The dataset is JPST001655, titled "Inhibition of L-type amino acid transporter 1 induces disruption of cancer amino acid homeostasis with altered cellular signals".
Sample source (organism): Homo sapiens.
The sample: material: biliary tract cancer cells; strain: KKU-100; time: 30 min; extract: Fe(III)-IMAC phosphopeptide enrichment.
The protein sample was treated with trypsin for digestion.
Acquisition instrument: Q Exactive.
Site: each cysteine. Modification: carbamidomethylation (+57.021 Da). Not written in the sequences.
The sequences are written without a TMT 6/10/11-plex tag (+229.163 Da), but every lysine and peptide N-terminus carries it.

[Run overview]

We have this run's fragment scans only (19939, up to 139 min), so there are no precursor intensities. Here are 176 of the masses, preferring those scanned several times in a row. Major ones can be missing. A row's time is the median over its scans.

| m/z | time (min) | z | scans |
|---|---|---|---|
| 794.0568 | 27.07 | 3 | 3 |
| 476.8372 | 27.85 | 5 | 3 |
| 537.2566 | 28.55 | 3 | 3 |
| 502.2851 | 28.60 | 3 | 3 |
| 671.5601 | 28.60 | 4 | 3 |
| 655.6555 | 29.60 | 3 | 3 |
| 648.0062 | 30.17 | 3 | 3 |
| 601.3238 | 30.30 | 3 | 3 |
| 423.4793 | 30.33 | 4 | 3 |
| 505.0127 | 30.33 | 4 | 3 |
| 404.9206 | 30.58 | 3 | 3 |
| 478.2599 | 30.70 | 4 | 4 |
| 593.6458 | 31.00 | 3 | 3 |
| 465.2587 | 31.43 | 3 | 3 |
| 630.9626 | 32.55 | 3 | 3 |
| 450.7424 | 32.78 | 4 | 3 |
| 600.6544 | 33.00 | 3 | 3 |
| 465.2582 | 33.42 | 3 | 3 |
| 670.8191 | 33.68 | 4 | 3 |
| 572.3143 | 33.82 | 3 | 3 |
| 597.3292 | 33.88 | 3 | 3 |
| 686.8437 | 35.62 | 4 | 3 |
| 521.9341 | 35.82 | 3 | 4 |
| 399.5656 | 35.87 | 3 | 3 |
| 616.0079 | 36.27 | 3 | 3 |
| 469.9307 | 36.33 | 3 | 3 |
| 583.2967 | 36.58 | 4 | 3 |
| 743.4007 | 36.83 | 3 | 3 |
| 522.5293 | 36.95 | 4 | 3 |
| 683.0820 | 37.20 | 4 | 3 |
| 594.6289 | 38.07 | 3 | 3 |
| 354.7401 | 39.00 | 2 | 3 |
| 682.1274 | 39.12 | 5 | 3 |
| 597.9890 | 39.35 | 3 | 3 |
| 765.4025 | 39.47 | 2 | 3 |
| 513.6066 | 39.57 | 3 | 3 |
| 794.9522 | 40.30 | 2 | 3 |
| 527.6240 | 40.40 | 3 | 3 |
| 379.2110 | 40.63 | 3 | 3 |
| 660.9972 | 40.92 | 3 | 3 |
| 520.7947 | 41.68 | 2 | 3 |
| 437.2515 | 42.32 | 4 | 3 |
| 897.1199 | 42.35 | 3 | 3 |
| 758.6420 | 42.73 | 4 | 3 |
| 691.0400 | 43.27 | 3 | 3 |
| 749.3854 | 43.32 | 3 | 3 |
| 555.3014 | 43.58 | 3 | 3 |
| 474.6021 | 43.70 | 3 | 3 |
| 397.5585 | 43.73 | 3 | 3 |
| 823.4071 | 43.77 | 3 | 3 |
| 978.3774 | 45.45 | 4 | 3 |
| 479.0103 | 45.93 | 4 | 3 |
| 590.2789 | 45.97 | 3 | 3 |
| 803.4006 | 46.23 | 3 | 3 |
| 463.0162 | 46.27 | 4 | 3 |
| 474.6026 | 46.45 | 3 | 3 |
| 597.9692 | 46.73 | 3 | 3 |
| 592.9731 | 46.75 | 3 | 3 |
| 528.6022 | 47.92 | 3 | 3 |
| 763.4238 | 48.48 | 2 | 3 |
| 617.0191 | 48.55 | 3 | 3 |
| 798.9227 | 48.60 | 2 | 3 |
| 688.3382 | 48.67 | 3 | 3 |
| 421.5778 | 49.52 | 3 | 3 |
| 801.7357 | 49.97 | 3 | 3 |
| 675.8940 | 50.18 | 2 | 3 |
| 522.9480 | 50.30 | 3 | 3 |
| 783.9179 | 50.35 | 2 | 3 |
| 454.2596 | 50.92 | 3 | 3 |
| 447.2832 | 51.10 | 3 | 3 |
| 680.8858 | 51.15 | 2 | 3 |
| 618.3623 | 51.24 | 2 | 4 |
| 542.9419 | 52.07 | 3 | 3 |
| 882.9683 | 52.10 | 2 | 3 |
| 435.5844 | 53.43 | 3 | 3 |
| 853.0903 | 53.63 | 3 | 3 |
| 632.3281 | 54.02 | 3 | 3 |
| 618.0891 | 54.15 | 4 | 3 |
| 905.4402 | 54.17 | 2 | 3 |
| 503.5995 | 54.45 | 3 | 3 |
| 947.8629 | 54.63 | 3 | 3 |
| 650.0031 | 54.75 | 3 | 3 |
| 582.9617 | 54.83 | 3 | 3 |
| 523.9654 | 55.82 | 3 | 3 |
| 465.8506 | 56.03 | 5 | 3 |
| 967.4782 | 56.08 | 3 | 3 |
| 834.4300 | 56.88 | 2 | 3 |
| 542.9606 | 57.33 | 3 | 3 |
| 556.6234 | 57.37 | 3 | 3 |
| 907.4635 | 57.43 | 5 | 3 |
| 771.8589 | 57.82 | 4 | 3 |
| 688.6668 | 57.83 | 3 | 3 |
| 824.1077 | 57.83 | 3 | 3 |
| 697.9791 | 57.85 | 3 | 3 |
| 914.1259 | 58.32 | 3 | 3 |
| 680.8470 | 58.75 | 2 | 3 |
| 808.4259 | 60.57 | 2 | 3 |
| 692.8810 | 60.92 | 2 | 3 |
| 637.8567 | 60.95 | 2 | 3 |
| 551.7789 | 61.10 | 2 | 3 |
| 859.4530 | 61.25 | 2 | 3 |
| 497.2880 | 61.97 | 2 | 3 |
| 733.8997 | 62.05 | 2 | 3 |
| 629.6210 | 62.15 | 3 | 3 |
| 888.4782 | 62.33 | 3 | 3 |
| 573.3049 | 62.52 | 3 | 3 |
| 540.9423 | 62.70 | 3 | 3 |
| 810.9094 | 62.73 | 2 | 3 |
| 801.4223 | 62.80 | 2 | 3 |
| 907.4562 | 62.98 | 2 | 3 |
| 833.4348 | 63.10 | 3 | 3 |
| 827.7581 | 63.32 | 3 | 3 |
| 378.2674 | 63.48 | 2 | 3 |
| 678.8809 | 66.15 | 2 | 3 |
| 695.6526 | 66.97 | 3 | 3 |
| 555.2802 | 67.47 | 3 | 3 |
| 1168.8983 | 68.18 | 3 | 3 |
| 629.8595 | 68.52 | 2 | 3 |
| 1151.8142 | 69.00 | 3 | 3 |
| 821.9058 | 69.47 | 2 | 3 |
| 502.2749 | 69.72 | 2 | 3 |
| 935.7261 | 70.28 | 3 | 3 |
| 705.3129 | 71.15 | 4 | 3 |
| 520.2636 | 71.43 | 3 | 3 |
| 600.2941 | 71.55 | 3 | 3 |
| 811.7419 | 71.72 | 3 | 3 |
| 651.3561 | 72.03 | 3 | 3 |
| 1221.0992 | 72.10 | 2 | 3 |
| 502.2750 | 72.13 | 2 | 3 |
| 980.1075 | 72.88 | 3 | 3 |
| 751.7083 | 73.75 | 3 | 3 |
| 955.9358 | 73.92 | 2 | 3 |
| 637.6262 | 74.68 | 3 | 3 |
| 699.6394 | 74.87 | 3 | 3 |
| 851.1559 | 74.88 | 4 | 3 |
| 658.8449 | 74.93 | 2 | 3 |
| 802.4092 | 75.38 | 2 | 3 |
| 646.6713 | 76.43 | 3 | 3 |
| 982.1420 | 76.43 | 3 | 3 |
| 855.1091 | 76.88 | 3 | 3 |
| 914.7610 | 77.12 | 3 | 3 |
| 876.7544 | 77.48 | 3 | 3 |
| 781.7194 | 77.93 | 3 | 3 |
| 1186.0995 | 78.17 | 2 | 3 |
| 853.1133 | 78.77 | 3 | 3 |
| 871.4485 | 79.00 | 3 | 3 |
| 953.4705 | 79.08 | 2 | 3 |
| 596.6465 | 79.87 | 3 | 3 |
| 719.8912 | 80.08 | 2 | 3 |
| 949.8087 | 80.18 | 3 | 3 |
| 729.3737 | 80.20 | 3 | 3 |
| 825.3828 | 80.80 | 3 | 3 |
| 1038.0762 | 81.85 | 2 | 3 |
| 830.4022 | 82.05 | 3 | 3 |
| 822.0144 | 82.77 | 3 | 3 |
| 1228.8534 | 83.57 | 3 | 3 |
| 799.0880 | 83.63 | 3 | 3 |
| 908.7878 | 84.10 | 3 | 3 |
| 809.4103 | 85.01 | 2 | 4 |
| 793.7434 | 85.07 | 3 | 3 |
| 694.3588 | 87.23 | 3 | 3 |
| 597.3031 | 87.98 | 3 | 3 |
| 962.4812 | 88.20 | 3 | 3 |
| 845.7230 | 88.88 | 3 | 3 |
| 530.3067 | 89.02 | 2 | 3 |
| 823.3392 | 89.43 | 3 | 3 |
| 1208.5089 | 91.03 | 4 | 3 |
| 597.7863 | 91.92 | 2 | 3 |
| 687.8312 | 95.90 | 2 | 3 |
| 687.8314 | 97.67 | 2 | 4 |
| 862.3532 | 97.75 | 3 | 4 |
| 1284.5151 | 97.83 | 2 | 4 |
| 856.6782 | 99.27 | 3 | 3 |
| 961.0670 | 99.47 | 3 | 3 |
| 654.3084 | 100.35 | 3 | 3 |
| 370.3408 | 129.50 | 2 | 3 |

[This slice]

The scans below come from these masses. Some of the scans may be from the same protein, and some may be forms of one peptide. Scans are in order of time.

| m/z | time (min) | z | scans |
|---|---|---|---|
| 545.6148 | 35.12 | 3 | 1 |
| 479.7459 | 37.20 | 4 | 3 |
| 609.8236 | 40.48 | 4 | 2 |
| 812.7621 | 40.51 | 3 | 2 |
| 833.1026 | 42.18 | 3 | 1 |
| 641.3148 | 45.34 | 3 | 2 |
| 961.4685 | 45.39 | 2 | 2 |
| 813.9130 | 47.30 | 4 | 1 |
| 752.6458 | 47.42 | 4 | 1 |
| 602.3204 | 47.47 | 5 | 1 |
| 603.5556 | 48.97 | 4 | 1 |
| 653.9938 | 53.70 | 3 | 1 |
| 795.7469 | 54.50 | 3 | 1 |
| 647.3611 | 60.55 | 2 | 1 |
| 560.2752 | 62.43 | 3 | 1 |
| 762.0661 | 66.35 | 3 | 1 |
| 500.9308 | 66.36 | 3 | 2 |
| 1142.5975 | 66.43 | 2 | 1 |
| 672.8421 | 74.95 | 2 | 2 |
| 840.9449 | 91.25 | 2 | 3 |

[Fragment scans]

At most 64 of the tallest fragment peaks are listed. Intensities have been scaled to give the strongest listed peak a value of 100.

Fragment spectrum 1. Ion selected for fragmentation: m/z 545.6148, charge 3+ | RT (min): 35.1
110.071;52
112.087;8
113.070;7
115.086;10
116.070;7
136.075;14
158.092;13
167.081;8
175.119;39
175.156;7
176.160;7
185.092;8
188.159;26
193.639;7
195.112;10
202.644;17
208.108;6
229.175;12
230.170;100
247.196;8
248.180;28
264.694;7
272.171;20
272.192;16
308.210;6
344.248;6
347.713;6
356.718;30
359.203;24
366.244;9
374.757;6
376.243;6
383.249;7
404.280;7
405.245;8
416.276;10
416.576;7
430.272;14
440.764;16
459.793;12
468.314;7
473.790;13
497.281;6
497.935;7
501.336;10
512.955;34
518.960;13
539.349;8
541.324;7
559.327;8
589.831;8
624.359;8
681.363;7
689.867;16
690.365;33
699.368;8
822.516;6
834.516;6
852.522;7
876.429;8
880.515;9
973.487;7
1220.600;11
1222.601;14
ID: KSGQSYS[Phospho]PSR (prob. 90%)
Protein: ATPase WRNIP1 (WRNIP1, Q96S55)
Fragment assignments: 175.119 y1; 359.203 y3; 366.244 b3^2+; 430.272 b4^2+; 473.790 b5^2+; 158.092 y1-NH3; 589.831 b7-H3PO4^2+; 512.955 prec-H3PO4^3+; 112.087 imm R-NH3; 136.075 imm Y; 230.170 tag ion

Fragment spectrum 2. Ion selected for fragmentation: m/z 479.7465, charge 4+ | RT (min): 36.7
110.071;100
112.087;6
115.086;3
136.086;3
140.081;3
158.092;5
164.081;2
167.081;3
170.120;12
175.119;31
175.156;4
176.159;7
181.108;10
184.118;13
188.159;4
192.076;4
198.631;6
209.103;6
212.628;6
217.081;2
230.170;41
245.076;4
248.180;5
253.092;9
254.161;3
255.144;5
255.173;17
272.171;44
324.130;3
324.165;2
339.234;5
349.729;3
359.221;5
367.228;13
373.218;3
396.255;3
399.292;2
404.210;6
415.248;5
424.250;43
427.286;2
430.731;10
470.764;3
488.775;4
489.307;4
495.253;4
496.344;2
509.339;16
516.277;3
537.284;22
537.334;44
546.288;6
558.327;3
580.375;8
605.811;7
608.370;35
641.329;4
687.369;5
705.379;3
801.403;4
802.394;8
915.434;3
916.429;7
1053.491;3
ID: HGLAHDEMKS[Phospho]PR (prob. 99%)
Protein: Thyroid hormone receptor-associated protein 3 (THRAP3, Q9Y2W1)
Fragment assignments: 175.119 y1; 272.171 y2; 367.228 b1; 184.118 b1^2+; 424.250 b2; 212.628 b2^2+; 537.334 b3; 608.370 b4; 373.218 b5^2+; 430.731 b6^2+; 495.253 b7^2+; 158.092 y1-NH3; 254.161 y2-H2O; 255.144 y2-NH3; 349.729 y4-H3PO4^2+; 415.248 y5-H3PO4^2+; 537.284 y7-H3PO4^2+; 605.811 y8-H3PO4^2+; 641.329 y9-H3PO4^2+; 339.234 a1; 396.255 a2; 509.339 a3; 580.375 a4; 181.108 int AH-CO; 209.103 int AH; 217.081 int DE-CO; 245.076 int DE; 253.092 int HD; 324.130 int AHD; 489.307 int MK; 110.071 imm H; 112.087 imm R-NH3; 230.170 tag ion

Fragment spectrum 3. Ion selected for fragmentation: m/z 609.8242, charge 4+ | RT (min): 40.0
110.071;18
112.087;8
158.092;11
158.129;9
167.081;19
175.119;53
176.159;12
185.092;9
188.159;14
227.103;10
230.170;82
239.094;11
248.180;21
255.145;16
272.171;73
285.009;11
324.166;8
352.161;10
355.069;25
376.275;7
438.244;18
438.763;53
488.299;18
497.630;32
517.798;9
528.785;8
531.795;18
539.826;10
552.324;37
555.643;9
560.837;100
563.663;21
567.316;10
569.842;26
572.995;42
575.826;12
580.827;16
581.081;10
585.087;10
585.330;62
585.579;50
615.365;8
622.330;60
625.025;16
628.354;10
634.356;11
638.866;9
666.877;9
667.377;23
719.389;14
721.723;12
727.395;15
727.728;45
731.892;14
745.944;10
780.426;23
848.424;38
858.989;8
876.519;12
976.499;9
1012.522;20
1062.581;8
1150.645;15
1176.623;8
ID: SKSDGEAKPEPSPS[Phospho]PR (prob. 90%); or SKSDGEAKPEPS[Phospho]PSPR (prob. 5%)
Localization is not certain.
Protein: DNA (cytosine-5)-methyltransferase 1 (DNMT1, P26358)
Fragment assignments (top candidate): 175.119 y1; 272.171 y2; 876.519 b4; 438.763 b4^2+; 1062.581 b6; 531.795 b6^2+; 567.316 b7^2+; 745.944 b8^2+; 497.630 b8^3+; 858.989 b10^2+; 572.995 b10^3+; 634.356 b12^3+; 158.092 y1-NH3; 255.145 y2-NH3; 438.244 y4-H3PO4; 622.330 y6-H3PO4; 848.424 y8-H3PO4; 638.866 y10-H3PO4^2+; 731.892 y12-H3PO4^2+; 585.330 prec-H3PO4^4+; 167.081 int PS-H2O; 185.092 int PS; 227.103 int PE; 615.365 int GEAK; 112.087 imm R-NH3; 230.170 tag ion; 585.579 prec-H3PO4^4+ isotope

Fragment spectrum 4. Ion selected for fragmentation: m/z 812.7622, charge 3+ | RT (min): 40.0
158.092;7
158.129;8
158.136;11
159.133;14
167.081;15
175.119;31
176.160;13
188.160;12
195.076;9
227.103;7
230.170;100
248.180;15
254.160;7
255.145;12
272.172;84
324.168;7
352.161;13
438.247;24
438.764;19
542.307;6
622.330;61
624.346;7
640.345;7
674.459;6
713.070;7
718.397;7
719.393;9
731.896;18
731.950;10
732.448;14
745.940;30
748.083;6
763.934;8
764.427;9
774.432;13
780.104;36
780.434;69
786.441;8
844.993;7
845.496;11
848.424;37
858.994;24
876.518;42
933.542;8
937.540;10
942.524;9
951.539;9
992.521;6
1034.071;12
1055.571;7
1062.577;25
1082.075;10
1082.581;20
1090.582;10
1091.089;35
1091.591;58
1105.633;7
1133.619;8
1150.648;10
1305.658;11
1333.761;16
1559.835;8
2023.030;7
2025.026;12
Same neutral mass as scan 3, in a different charge state and at about the same time. Recurring here: scan 3's b4, b4^2+, b6, b8^2+, b10^2+, y1 and y2.
ID: SKSDGEAKPEPSPS[Phospho]PR (prob. 98%)
Protein: DNA (cytosine-5)-methyltransferase 1 (DNMT1, P26358)
Fragment assignments: 175.119 y1; 272.172 y2; 674.459 b2; 876.518 b4; 438.764 b4^2+; 933.542 b5; 1062.577 b6; 1133.619 b7; 745.940 b8^2+; 858.994 b10^2+; 158.092 y1-NH3; 254.160 y2-H2O; 255.145 y2-NH3; 438.247 y4-H3PO4; 622.330 y6-H3PO4; 848.424 y8-H3PO4; 731.896 y12-H3PO4^2+; 942.524 b12-NH3^2+; 1034.071 b14-H3PO4^2+; 780.104 prec-H3PO4^3+; 227.103 int PE; 230.170 tag ion; 780.434 prec-H3PO4^3+ isotope

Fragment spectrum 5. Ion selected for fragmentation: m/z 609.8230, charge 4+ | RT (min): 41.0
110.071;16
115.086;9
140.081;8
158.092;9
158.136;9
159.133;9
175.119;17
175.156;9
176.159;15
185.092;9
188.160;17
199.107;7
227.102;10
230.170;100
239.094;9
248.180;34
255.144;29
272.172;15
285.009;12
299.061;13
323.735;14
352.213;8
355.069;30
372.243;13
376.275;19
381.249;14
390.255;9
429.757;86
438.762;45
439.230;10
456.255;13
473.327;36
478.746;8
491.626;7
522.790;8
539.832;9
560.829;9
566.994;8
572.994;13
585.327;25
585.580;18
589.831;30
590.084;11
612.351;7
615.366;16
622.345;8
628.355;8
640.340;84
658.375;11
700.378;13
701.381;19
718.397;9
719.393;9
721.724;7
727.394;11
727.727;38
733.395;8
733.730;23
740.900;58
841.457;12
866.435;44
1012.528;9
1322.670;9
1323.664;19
ID: S[Phospho]KSDGEAKPEPSPSPR (prob. 70%); or SKS[Phospho]DGEAKPEPSPSPR (prob. 30%)
Localization is not certain.
Protein: DNA (cytosine-5)-methyltransferase 1 (DNMT1, P26358)
Fragment assignments (top candidate): 175.119 y1; 272.172 y2; 456.255 y4; 640.340 y6; 866.435 y8; 612.351 y9^2+; 740.900 y12^2+; 841.457 b3; 478.746 b4^2+; 158.092 y1-NH3; 255.144 y2-NH3; 439.230 y4-NH3; 372.243 b3-H3PO4^2+; 429.757 b4-H3PO4^2+; 522.790 b6-H3PO4^2+; 585.327 prec-H3PO4^4+; 615.366 int GEAK; 230.170 tag ion; 585.580 prec-H3PO4^4+ isotope

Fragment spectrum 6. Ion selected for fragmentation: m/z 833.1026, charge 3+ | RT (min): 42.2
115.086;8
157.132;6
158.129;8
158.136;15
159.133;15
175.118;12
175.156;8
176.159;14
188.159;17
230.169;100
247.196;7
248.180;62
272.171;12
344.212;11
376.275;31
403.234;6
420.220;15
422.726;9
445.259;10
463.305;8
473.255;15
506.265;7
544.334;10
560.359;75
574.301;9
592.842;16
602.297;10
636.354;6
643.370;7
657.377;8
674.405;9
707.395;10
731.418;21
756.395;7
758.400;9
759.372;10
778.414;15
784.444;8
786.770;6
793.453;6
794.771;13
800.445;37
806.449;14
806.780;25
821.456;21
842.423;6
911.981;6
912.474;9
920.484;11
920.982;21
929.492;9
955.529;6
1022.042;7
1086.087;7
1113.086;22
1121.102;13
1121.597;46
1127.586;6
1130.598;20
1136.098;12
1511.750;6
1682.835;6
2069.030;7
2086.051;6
ID: NEERKS[Phospho]QENLGNPSK (prob. 99%)
Protein: Protein FAM234A (FAM234A, Q9H0X4)
Fragment assignments: 376.275 y1; 463.305 y2; 560.359 y3; 674.405 y4; 731.418 y5; 344.212 b1; 473.255 b2; 602.297 b3; 758.400 b4; 272.171 y3-NH3^2+; 657.377 y4-NH3; 592.842 b6-H3PO4^2+; 778.414 b9-H3PO4^2+; 920.484 b12-H3PO4^2+; 445.259 a2; 574.301 a3; 800.445 prec-H3PO4^3+; 230.169 tag ion; 920.982 b12-H3PO4^2+ isotope

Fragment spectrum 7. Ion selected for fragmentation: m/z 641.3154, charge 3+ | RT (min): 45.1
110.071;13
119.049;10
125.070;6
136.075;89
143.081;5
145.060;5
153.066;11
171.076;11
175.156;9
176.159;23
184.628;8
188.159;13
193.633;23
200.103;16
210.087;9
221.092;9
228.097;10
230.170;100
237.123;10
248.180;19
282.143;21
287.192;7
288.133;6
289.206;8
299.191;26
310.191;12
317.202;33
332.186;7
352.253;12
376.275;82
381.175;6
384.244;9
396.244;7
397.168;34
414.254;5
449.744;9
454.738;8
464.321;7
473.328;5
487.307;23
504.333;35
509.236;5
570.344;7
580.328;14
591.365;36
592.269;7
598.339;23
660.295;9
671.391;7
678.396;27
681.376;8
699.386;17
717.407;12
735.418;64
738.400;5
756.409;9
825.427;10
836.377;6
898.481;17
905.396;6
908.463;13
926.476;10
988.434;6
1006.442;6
ID: SPPSTGS[Phospho]TYGSSQK (prob. 85%); or SPPSTGST[Phospho]YGSSQK (prob. 5%)
Localization is not certain.
Protein: Thyroid hormone receptor-associated protein 3 (THRAP3, Q9Y2W1)
Fragment assignments (top candidate): 376.275 y1; 504.333 y2; 591.365 y3; 678.396 y4; 735.418 y5; 898.481 y6; 449.744 y6^2+; 317.202 b1; 414.254 b2; 598.339 b4; 699.386 b5; 756.409 b6; 487.307 y2-NH3; 717.407 y5-H2O; 396.244 b2-H2O; 580.328 b4-H2O; 681.376 b5-H2O; 738.400 b6-H2O; 825.427 b7-H3PO4; 905.396 b7-H2O; 926.476 b8-H3PO4; 1006.442 b8-H2O; 289.206 a1; 570.344 a4; 671.391 a5; 145.060 int GS; 221.092 int YG; 282.143 int PPS; 136.075 imm Y; 230.170 tag ion

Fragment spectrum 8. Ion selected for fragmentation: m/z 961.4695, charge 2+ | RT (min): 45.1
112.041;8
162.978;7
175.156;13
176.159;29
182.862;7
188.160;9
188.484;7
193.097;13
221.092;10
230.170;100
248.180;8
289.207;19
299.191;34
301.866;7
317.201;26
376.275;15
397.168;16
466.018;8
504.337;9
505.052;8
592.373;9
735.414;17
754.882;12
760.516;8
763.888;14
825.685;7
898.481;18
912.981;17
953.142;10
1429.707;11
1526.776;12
The same neutral mass as scan 7, at another charge and at about the same time. A modification may sit on another residue here, which would move the fragments between the two sites. The peaks in common include scan 7's y1, y2, y5 and y6.
ID: S[Phospho]PPSTGSTYGSSQK (prob. 75%); or SPPS[Phospho]TGSTYGSSQK (prob. 5%)
Localization is not certain.
Protein: Thyroid hormone receptor-associated protein 3 (THRAP3, Q9Y2W1), if the peptide is right
Fragment assignments (top candidate): 376.275 y1; 504.337 y2; 735.414 y5; 898.481 y6; 397.168 b1; 230.170 tag ion

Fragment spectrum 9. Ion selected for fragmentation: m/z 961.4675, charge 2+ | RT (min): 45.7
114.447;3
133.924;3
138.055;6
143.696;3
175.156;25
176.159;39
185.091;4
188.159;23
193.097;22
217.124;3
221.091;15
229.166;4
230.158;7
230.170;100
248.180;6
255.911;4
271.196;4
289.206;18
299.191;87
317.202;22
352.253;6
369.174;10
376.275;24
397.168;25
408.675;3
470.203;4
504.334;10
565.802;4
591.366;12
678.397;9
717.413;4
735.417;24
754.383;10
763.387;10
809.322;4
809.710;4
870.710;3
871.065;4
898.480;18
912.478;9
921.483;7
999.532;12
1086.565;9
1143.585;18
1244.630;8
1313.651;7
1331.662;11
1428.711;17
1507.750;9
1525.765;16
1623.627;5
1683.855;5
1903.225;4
Same neutral mass as scan 7, in a different charge state. A modification may sit on another residue here, which would move the fragments between the two sites. The peaks in common include that scan's y1, y2, y3, y4, y5 and y6.
ID: S[Phospho]PPSTGSTYGSSQK (prob. 99%)
Protein: Thyroid hormone receptor-associated protein 3 (THRAP3, Q9Y2W1)
Fragment assignments: 376.275 y1; 504.334 y2; 591.366 y3; 678.397 y4; 735.417 y5; 898.480 y6; 999.532 y7; 1086.565 y8; 1143.585 y9; 1244.630 y10; 1331.662 y11; 1428.711 y12; 1525.765 y13; 763.387 y13^2+; 397.168 b1; 717.413 y5-H2O; 1313.651 y11-H2O; 1507.750 y13-H2O; 754.383 y13-H2O^2+; 369.174 a1; 912.478 prec-H3PO4^2+; 230.170 tag ion

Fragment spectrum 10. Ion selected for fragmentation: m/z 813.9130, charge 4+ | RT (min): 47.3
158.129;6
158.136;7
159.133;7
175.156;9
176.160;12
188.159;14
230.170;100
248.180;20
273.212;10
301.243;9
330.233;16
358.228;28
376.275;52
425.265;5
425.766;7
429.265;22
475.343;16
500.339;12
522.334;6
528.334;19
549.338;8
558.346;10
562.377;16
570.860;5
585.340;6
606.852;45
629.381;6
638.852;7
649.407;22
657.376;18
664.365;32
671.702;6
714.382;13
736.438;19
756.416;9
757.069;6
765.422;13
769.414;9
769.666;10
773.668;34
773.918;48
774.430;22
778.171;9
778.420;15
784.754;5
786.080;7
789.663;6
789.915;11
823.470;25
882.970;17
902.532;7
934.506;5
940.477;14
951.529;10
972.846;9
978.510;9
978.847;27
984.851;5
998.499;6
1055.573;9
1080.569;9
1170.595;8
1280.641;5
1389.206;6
ID: QAVEM[Oxidation]KNDKS[Phospho]EEEQSSSSVK (prob. 90%)
Protein: Heterogeneous nuclear ribonucleoproteins C1/C2 (HNRNPC, P07910)
Fragment assignments: 376.275 y1; 475.343 y2; 562.377 y3; 649.407 y4; 736.438 y5; 823.470 y6; 951.529 y7; 1080.569 y8; 358.228 b1; 429.265 b2; 528.334 b3; 657.376 b4; 934.506 y7-NH3; 882.970 y12-H3PO4^2+; 940.477 y13-H3PO4^2+; 330.233 a1; 500.339 a3; 629.381 a4; 230.170 tag ion

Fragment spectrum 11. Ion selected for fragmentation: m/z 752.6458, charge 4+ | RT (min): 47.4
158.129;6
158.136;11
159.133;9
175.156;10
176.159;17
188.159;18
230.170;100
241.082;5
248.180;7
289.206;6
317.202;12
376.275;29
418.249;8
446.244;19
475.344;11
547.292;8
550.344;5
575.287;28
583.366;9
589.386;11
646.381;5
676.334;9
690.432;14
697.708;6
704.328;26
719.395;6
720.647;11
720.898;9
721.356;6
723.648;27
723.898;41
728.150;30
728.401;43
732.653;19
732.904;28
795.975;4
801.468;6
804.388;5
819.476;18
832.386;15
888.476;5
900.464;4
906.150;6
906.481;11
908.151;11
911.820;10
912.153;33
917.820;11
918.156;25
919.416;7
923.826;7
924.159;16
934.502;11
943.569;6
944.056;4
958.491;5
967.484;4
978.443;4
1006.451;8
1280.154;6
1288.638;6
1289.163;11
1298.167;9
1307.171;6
ID: SEEEQSSSS[Phospho]VKKDETNVK (prob. 50%); or SEEEQSSS[Phospho]SVKKDETNVK (prob. 40%); or SEEEQSS[Phospho]SSVKKDETNVK (prob. 5%)
Localization is not certain.
Protein: Heterogeneous nuclear ribonucleoproteins C1/C2 (HNRNPC, P07910)
Fragment assignments (top candidate): 376.275 y1; 475.344 y2; 589.386 y3; 690.432 y4; 819.476 y5; 934.502 y6; 646.381 y7^2+; 550.344 y8^3+; 583.366 y9^3+; 317.202 b1; 446.244 b2; 575.287 b3; 704.328 b4; 832.386 b5; 919.416 b6; 1006.451 b7; 801.468 y5-H2O; 289.206 a1; 418.249 a2; 547.292 a3; 676.334 a4; 804.388 a5; 728.150 prec-H3PO4^4+; 230.170 tag ion; 728.401 prec-H3PO4^4+ isotope

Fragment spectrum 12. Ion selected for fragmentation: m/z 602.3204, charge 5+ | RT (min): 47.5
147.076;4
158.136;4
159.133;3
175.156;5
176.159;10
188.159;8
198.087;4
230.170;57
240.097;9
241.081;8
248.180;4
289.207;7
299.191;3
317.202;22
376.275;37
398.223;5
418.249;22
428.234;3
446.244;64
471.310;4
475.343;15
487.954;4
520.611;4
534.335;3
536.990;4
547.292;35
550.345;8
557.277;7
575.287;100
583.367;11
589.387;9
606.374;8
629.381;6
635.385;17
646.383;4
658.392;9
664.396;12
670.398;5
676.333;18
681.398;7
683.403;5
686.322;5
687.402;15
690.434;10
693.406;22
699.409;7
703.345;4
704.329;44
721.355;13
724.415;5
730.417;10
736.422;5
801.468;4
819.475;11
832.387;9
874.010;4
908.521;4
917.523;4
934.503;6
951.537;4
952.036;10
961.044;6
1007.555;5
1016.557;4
ID: SEEEQS[Phospho]SSSVKKDETNVK (prob. 30%); or SEEEQSS[Phospho]SSVKKDETNVK (prob. 25%); or SEEEQSSSS[Phospho]VKKDETNVK (prob. 20%); or SEEEQSSS[Phospho]SVKKDETNVK (prob. 20%)
Localization is not certain.
Protein: Heterogeneous nuclear ribonucleoproteins C1/C2 (HNRNPC, P07910)
Fragment assignments (top candidate): 376.275 y1; 475.343 y2; 589.387 y3; 690.434 y4; 819.475 y5; 934.503 y6; 646.383 y7^2+; 550.345 y8^3+; 583.367 y9^3+; 670.398 y12^3+; 317.202 b1; 446.244 b2; 575.287 b3; 704.329 b4; 832.387 b5; 801.468 y5-H2O; 428.234 b2-H2O; 557.277 b3-H2O; 686.322 b4-H2O; 289.207 a1; 418.249 a2; 547.292 a3; 676.333 a4; 230.170 tag ion

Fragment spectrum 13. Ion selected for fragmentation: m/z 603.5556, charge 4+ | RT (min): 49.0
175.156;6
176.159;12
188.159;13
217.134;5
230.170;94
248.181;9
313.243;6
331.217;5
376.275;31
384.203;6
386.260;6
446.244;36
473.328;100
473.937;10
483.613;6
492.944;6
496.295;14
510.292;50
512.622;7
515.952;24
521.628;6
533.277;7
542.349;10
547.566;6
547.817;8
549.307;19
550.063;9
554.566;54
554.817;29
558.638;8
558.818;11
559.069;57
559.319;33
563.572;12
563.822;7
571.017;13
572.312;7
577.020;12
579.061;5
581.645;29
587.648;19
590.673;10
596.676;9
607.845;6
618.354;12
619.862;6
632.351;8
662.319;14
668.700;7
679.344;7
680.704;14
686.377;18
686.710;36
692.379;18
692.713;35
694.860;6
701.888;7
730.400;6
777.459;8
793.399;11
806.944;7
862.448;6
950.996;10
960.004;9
ID: TDSEKPFRGS[Phospho]QS[Phospho]PK (prob. 99%)
Protein: Thyroid hormone receptor-associated protein 3 (THRAP3, Q9Y2W1)
Fragment assignments: 376.275 y1; 473.328 y2; 331.217 b1; 446.244 b2; 533.277 b3; 662.319 b4; 510.292 b5^2+; 558.818 b6^2+; 632.351 b7^2+; 473.937 b8^3+; 492.944 b9^3+; 542.349 y3-H3PO4; 701.888 b8-NH3^2+; 730.400 b9-NH3^2+; 579.061 prec-H3PO4^4+; 230.170 tag ion

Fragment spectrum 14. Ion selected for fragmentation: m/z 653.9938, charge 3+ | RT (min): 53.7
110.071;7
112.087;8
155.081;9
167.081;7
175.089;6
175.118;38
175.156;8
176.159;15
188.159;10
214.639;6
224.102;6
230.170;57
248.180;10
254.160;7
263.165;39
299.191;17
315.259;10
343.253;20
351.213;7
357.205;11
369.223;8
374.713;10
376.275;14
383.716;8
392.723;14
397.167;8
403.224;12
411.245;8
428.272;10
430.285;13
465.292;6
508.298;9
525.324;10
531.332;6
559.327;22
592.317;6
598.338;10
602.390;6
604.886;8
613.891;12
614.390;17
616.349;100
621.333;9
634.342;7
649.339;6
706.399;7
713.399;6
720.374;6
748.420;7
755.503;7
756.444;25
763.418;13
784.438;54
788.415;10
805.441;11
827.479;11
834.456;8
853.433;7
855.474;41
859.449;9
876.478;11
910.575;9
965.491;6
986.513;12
ID: LSEGPAAMAGPGS[Phospho]PPRR (prob. 99%)
Protein: AP-4 complex accessory subunit RUSC2 (RUSC2, Q8N2Y8)
Fragment assignments: 175.118 y1; 428.272 y3; 214.639 y3^2+; 525.324 y4; 263.165 y4^2+; 343.253 b1; 430.285 b2; 559.327 b3; 616.349 b4; 713.399 b5; 784.438 b6; 855.474 b7; 986.513 b8; 411.245 y3-NH3; 508.298 y4-NH3; 748.420 y7-H3PO4; 374.713 y7-H3PO4^2+; 805.441 y8-H3PO4; 403.224 y8-H3PO4^2+; 876.478 y9-H3PO4; 598.338 b4-H2O; 315.259 a1; 531.332 a3; 756.444 a6; 827.479 a7; 621.333 prec-H3PO4^3+; 155.081 int GP; 254.160 int PR; 351.213 int PPR; 112.087 imm R-NH3; 230.170 tag ion

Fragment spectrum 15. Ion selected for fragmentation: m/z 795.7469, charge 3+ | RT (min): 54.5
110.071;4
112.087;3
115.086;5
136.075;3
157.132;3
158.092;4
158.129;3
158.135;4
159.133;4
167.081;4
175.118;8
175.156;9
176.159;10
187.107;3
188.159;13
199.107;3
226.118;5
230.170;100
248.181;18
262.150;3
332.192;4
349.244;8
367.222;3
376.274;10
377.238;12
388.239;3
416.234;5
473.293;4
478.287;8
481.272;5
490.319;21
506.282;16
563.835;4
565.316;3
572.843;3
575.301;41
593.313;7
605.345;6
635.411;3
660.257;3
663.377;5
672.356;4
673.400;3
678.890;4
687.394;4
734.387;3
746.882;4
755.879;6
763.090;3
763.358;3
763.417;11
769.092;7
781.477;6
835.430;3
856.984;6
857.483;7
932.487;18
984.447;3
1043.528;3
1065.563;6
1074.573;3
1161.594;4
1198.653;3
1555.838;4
ID: FES[Phospho]PPKTQPTEDNK (prob. 99%)
Protein: DNA (cytosine-5)-methyltransferase 1 (DNMT1, P26358)
Fragment assignments: 376.274 y1; 490.319 y2; 605.345 y3; 734.387 y4; 835.430 y5; 932.487 y6; 1161.594 y8; 856.984 y11^2+; 377.238 b1; 506.282 b2; 473.293 y2-NH3; 1043.528 y7-NH3; 575.301 b3-H3PO4; 672.356 b4-H3PO4; 563.835 b6-H3PO4^2+; 349.244 a1; 478.287 a2; 763.090 prec-H3PO4^3+; 781.477 int PPKTQ; 230.170 tag ion; 857.483 y11^2+ isotope

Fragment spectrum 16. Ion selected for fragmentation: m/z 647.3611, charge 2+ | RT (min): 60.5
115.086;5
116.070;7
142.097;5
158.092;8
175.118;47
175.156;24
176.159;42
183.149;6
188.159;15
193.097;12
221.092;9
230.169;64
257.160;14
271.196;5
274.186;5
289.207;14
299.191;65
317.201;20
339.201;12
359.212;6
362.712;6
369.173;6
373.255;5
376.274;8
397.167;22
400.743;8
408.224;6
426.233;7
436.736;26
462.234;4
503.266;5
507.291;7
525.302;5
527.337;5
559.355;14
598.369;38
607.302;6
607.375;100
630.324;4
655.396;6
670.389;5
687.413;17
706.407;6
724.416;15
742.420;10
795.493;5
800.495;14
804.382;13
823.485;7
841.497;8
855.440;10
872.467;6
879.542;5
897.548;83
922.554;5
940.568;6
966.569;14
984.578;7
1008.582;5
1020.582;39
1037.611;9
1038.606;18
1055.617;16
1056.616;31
ID: S[Phospho]PLQSVVVR (prob. 99%)
Protein: Thyroid hormone receptor-associated protein 3 (THRAP3, Q9Y2W1)
Fragment assignments: 175.118 y1; 274.186 y2; 373.255 y3; 559.355 y5; 687.413 y6; 800.495 y7; 897.548 y8; 397.167 b1; 607.302 b3; 158.092 y1-NH3; 257.160 y2-NH3; 670.389 y6-NH3; 879.542 y8-H2O; 724.416 b5-H3PO4; 804.382 b5-H2O; 823.485 b6-H3PO4; 922.554 b7-H3PO4; 369.173 a1; 598.369 prec-H3PO4^2+; 339.201 int PLQ; 426.233 int PLQS; 525.302 int PLQSV; 230.169 tag ion

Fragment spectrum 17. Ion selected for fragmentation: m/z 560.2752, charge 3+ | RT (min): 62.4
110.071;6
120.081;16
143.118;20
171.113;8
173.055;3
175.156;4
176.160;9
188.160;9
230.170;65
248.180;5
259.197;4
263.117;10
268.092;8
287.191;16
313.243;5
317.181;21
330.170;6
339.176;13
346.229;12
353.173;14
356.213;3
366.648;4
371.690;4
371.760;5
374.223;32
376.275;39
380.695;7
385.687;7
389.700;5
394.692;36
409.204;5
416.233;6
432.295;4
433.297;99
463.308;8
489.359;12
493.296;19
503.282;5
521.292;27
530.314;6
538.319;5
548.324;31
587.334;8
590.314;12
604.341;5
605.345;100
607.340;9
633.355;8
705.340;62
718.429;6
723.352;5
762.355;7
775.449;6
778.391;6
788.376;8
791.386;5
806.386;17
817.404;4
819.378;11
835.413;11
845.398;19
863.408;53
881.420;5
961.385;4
ID: GSFS[Phospho]DTGLGDGK (prob. 90%); or GSFSDT[Phospho]GLGDGK (prob. 10%)
Localization is not certain.
Protein: Thyroid hormone receptor-associated protein 3 (THRAP3, Q9Y2W1)
Fragment assignments (top candidate): 376.275 y1; 433.297 y2; 548.324 y3; 605.345 y4; 718.429 y5; 775.449 y6; 287.191 b1; 374.223 b2; 521.292 b3; 961.385 b7; 530.314 y3-H2O; 587.334 y4-H2O; 356.213 b2-H2O; 503.282 b3-H2O; 590.314 b4-H3PO4; 705.340 b5-H3PO4; 806.386 b6-H3PO4; 863.408 b7-H3PO4; 259.197 a1; 346.229 a2; 493.296 a3; 143.118 int GL-CO; 171.113 int GL; 173.055 int GD; 120.081 imm F; 230.170 tag ion

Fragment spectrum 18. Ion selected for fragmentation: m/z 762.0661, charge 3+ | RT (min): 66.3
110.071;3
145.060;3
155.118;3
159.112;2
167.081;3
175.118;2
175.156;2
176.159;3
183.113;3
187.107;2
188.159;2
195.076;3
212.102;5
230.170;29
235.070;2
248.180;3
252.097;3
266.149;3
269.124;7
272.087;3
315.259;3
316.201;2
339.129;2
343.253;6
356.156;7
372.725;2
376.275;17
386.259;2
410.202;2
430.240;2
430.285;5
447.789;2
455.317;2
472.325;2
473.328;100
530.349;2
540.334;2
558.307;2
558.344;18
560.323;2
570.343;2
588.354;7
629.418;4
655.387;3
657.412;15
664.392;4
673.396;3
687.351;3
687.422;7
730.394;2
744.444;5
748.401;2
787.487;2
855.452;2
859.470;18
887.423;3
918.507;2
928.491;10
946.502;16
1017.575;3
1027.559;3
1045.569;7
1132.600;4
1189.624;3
ID: LSQVSDSVSGQT[Phospho]VVDPK (prob. 98%)
Protein: Pre-mRNA-processing factor 6 (PRPF6, O94906)
Fragment assignments: 376.275 y1; 473.328 y2; 588.354 y3; 687.422 y4; 343.253 b1; 430.285 b2; 558.344 b3; 657.412 b4; 744.444 b5; 859.470 b6; 946.502 b7; 1045.569 b8; 1132.600 b9; 1189.624 b10; 455.317 y2-H2O; 570.343 y3-H2O; 540.334 b3-H2O; 928.491 b7-H2O; 1027.559 b8-H2O; 315.259 a1; 530.349 a3; 629.418 a4; 918.507 a7; 1017.575 a8; 145.060 int SG; 159.112 int VS-CO; 187.107 int VS; 230.170 tag ion

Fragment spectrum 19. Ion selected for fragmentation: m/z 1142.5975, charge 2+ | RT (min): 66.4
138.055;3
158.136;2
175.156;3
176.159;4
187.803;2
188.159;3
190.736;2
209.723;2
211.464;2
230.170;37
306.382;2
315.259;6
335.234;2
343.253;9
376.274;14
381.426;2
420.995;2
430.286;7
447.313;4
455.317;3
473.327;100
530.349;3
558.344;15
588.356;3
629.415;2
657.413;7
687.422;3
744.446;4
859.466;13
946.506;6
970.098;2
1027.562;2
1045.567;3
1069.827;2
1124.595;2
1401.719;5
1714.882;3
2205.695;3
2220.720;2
Same neutral mass as scan 18, at another charge and at about the same time. A modification may sit on another residue here, which would move the fragments between the two sites. Shared peaks include scan 18's b5, b6, b7, b8, y1, y2, y3 and y4.
ID: LSQVSDSVS[Phospho]GQTVVDPK (prob. 70%); or LSQVSDSVSGQT[Phospho]VVDPK (prob. 30%)
Localization is not certain.
Protein: Pre-mRNA-processing factor 6 (PRPF6, O94906)
Fragment assignments (top candidate): 376.274 y1; 473.327 y2; 588.356 y3; 687.422 y4; 343.253 b1; 430.286 b2; 558.344 b3; 657.413 b4; 744.446 b5; 859.466 b6; 946.506 b7; 1045.567 b8; 455.317 y2-H2O; 1027.562 b8-H2O; 315.259 a1; 530.349 a3; 629.415 a4; 230.170 tag ion

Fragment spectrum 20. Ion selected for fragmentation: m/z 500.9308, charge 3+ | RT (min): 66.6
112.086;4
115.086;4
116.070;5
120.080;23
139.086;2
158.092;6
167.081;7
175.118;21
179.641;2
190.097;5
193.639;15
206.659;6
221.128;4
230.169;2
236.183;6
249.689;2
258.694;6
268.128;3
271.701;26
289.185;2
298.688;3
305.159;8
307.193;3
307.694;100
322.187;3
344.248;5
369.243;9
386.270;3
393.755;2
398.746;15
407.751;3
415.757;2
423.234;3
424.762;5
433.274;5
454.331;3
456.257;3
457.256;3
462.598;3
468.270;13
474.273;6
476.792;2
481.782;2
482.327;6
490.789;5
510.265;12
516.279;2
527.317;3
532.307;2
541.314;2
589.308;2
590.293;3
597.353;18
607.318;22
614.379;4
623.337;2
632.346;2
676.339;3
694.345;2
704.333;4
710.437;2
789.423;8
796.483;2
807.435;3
ID: RIDIS[Phospho]PSTFR (prob. 99%)
Protein: Thyroid hormone receptor-associated protein 3 (THRAP3, Q9Y2W1)
Fragment assignments: 175.118 y1; 322.187 y2; 423.234 y3; 510.265 y4; 607.318 y5; 386.270 b1; 193.639 b1^2+; 614.379 b3; 307.694 b3^2+; 158.092 y1-NH3; 305.159 y2-NH3; 589.308 y5-H2O; 676.339 y6-H3PO4; 789.423 y7-H3PO4; 482.327 b2-NH3; 597.353 b3-NH3; 298.688 b3-H2O^2+; 710.437 b4-NH3; 796.483 b5-H3PO4; 398.746 b5-H3PO4^2+; 490.789 b7-H3PO4^2+; 541.314 b8-H3PO4^2+; 468.270 prec-H3PO4^3+; 112.086 imm R-NH3; 120.080 imm F; 230.169 tag ion

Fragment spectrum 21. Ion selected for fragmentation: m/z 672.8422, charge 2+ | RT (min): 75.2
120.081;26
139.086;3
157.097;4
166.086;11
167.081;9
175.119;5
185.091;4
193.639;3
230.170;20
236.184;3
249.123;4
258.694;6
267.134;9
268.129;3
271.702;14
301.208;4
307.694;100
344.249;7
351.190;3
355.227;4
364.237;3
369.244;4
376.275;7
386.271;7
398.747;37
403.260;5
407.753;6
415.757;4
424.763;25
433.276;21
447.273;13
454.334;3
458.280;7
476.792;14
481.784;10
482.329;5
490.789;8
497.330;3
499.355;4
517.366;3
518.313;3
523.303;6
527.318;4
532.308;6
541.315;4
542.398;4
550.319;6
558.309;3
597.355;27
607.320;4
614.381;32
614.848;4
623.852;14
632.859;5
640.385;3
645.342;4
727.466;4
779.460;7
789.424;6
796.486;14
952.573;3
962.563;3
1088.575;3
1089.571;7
Compared with scan 20, this peptide measures about 156.10 Da lighter. Recurring here: that scan's b1 and b3. Moved by the same mass: scan 20's y2 to 166.086 (y1 here), y3 to 267.134 (y2 here).
ID: RIDIS[Phospho]PSTF (prob. 99%)
Protein: Thyroid hormone receptor-associated protein 3 (THRAP3, Q9Y2W1)
Fragment assignments: 166.086 y1; 267.134 y2; 386.271 b1; 499.355 b2; 614.381 b3; 727.466 b4; 364.237 b4^2+; 249.123 y2-H2O; 482.329 b2-NH3; 597.355 b3-NH3; 355.227 b4-H2O^2+; 796.486 b5-H3PO4; 398.747 b5-H3PO4^2+; 447.273 b6-H3PO4^2+; 490.789 b7-H3PO4^2+; 541.315 b8-H3PO4^2+; 623.852 prec-H3PO4^2+; 120.081 imm F; 230.170 tag ion

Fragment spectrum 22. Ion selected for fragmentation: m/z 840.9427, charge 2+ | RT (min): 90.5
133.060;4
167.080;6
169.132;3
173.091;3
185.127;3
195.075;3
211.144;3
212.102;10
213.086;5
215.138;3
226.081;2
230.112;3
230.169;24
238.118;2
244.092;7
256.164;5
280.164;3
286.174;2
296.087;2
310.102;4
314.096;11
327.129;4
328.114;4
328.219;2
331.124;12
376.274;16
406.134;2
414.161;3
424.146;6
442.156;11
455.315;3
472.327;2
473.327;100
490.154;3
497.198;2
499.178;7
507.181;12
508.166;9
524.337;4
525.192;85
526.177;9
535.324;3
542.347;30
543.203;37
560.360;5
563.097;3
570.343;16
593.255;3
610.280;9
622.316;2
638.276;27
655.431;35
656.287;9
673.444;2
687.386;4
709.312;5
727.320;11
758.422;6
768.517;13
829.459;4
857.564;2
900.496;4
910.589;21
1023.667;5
ID: AIS[Phospho]Y[Phospho]LATVPK (prob. 25%); or AISY[Phospho]LAT[Phospho]VPK (prob. 5%)
Localization is not certain.
Protein: DnaJ homolog subfamily C member 25 (DNAJC25, Q9H1X3), if the peptide is right
Fragment assignments (top candidate): 376.274 y1; 473.327 y2; 673.444 y4; 857.564 y6; 455.315 y2-H2O; 655.431 y4-H2O; 286.174 int LAT; 230.169 tag ion

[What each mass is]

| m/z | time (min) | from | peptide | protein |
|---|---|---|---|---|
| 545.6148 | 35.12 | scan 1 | KSGQSYS[Phospho]PSR | WRNIP1 |
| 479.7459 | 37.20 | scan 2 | HGLAHDEMKS[Phospho]PR | THRAP3 |
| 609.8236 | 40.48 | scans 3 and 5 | SKSDGEAKPEPSPS[Phospho]PR (site uncertain) | DNMT1 |
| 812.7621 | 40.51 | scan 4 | SKSDGEAKPEPSPS[Phospho]PR | DNMT1 |
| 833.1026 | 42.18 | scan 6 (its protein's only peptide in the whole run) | NEERKS[Phospho]QENLGNPSK | FAM234A (rests on one peptide) |
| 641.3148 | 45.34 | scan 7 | SPPSTGS[Phospho]TYGSSQK (site uncertain) | THRAP3 |
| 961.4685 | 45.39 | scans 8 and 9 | S[Phospho]PPSTGSTYGSSQK | THRAP3 |
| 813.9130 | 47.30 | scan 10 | QAVEM[Oxidation]KNDKS[Phospho]EEEQSSSSVK | HNRNPC |
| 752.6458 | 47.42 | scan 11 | SEEEQSSSS[Phospho]VKKDETNVK (site uncertain) | HNRNPC |
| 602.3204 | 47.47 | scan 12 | SEEEQS[Phospho]SSSVKKDETNVK (site uncertain) | HNRNPC |
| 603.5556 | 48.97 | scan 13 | TDSEKPFRGS[Phospho]QS[Phospho]PK | THRAP3 |
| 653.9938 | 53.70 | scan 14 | LSEGPAAMAGPGS[Phospho]PPRR | RUSC2 |
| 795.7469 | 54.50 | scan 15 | FES[Phospho]PPKTQPTEDNK | DNMT1 |
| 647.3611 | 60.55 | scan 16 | S[Phospho]PLQSVVVR | THRAP3 |
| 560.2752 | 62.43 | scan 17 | GSFS[Phospho]DTGLGDGK (site uncertain) | THRAP3 |
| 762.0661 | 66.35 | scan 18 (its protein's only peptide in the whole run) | LSQVSDSVSGQT[Phospho]VVDPK | PRPF6 (rests on one peptide) |
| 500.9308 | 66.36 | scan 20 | RIDIS[Phospho]PSTFR | THRAP3 |
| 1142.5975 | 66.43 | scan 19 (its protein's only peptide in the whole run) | LSQVSDSVS[Phospho]GQTVVDPK (site uncertain) | PRPF6 (rests on one peptide) |
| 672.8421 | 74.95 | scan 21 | RIDIS[Phospho]PSTF | THRAP3 |
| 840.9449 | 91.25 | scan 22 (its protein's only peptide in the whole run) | AIS[Phospho]Y[Phospho]LATVPK (only a guess) | DNAJC25, if the peptide is right (rests on one peptide) |

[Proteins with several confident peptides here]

- Scans 2, 7, 9, 13, 16, 17, 20 and 21: 7 peptides of Thyroid hormone receptor-associated protein 3 (THRAP3, Q9Y2W1). These scans cover residues 253-261, 320-333, 376-387, 397-410, 678-687 and 689-700 of its 955 residues. Scan 8 may belong here too.
- Scans 3, 4, 5 and 15: 2 peptides of DNA (cytosine-5)-methyltransferase 1 (DNMT1, P26358). These scans cover residues 141-156 and 876-889 of its 1616 residues.
- Scans 10, 11 and 12: 2 peptides of Heterogeneous nuclear ribonucleoproteins C1/C2 (HNRNPC, P07910). These scans cover residues 224-250 of its 306 residues.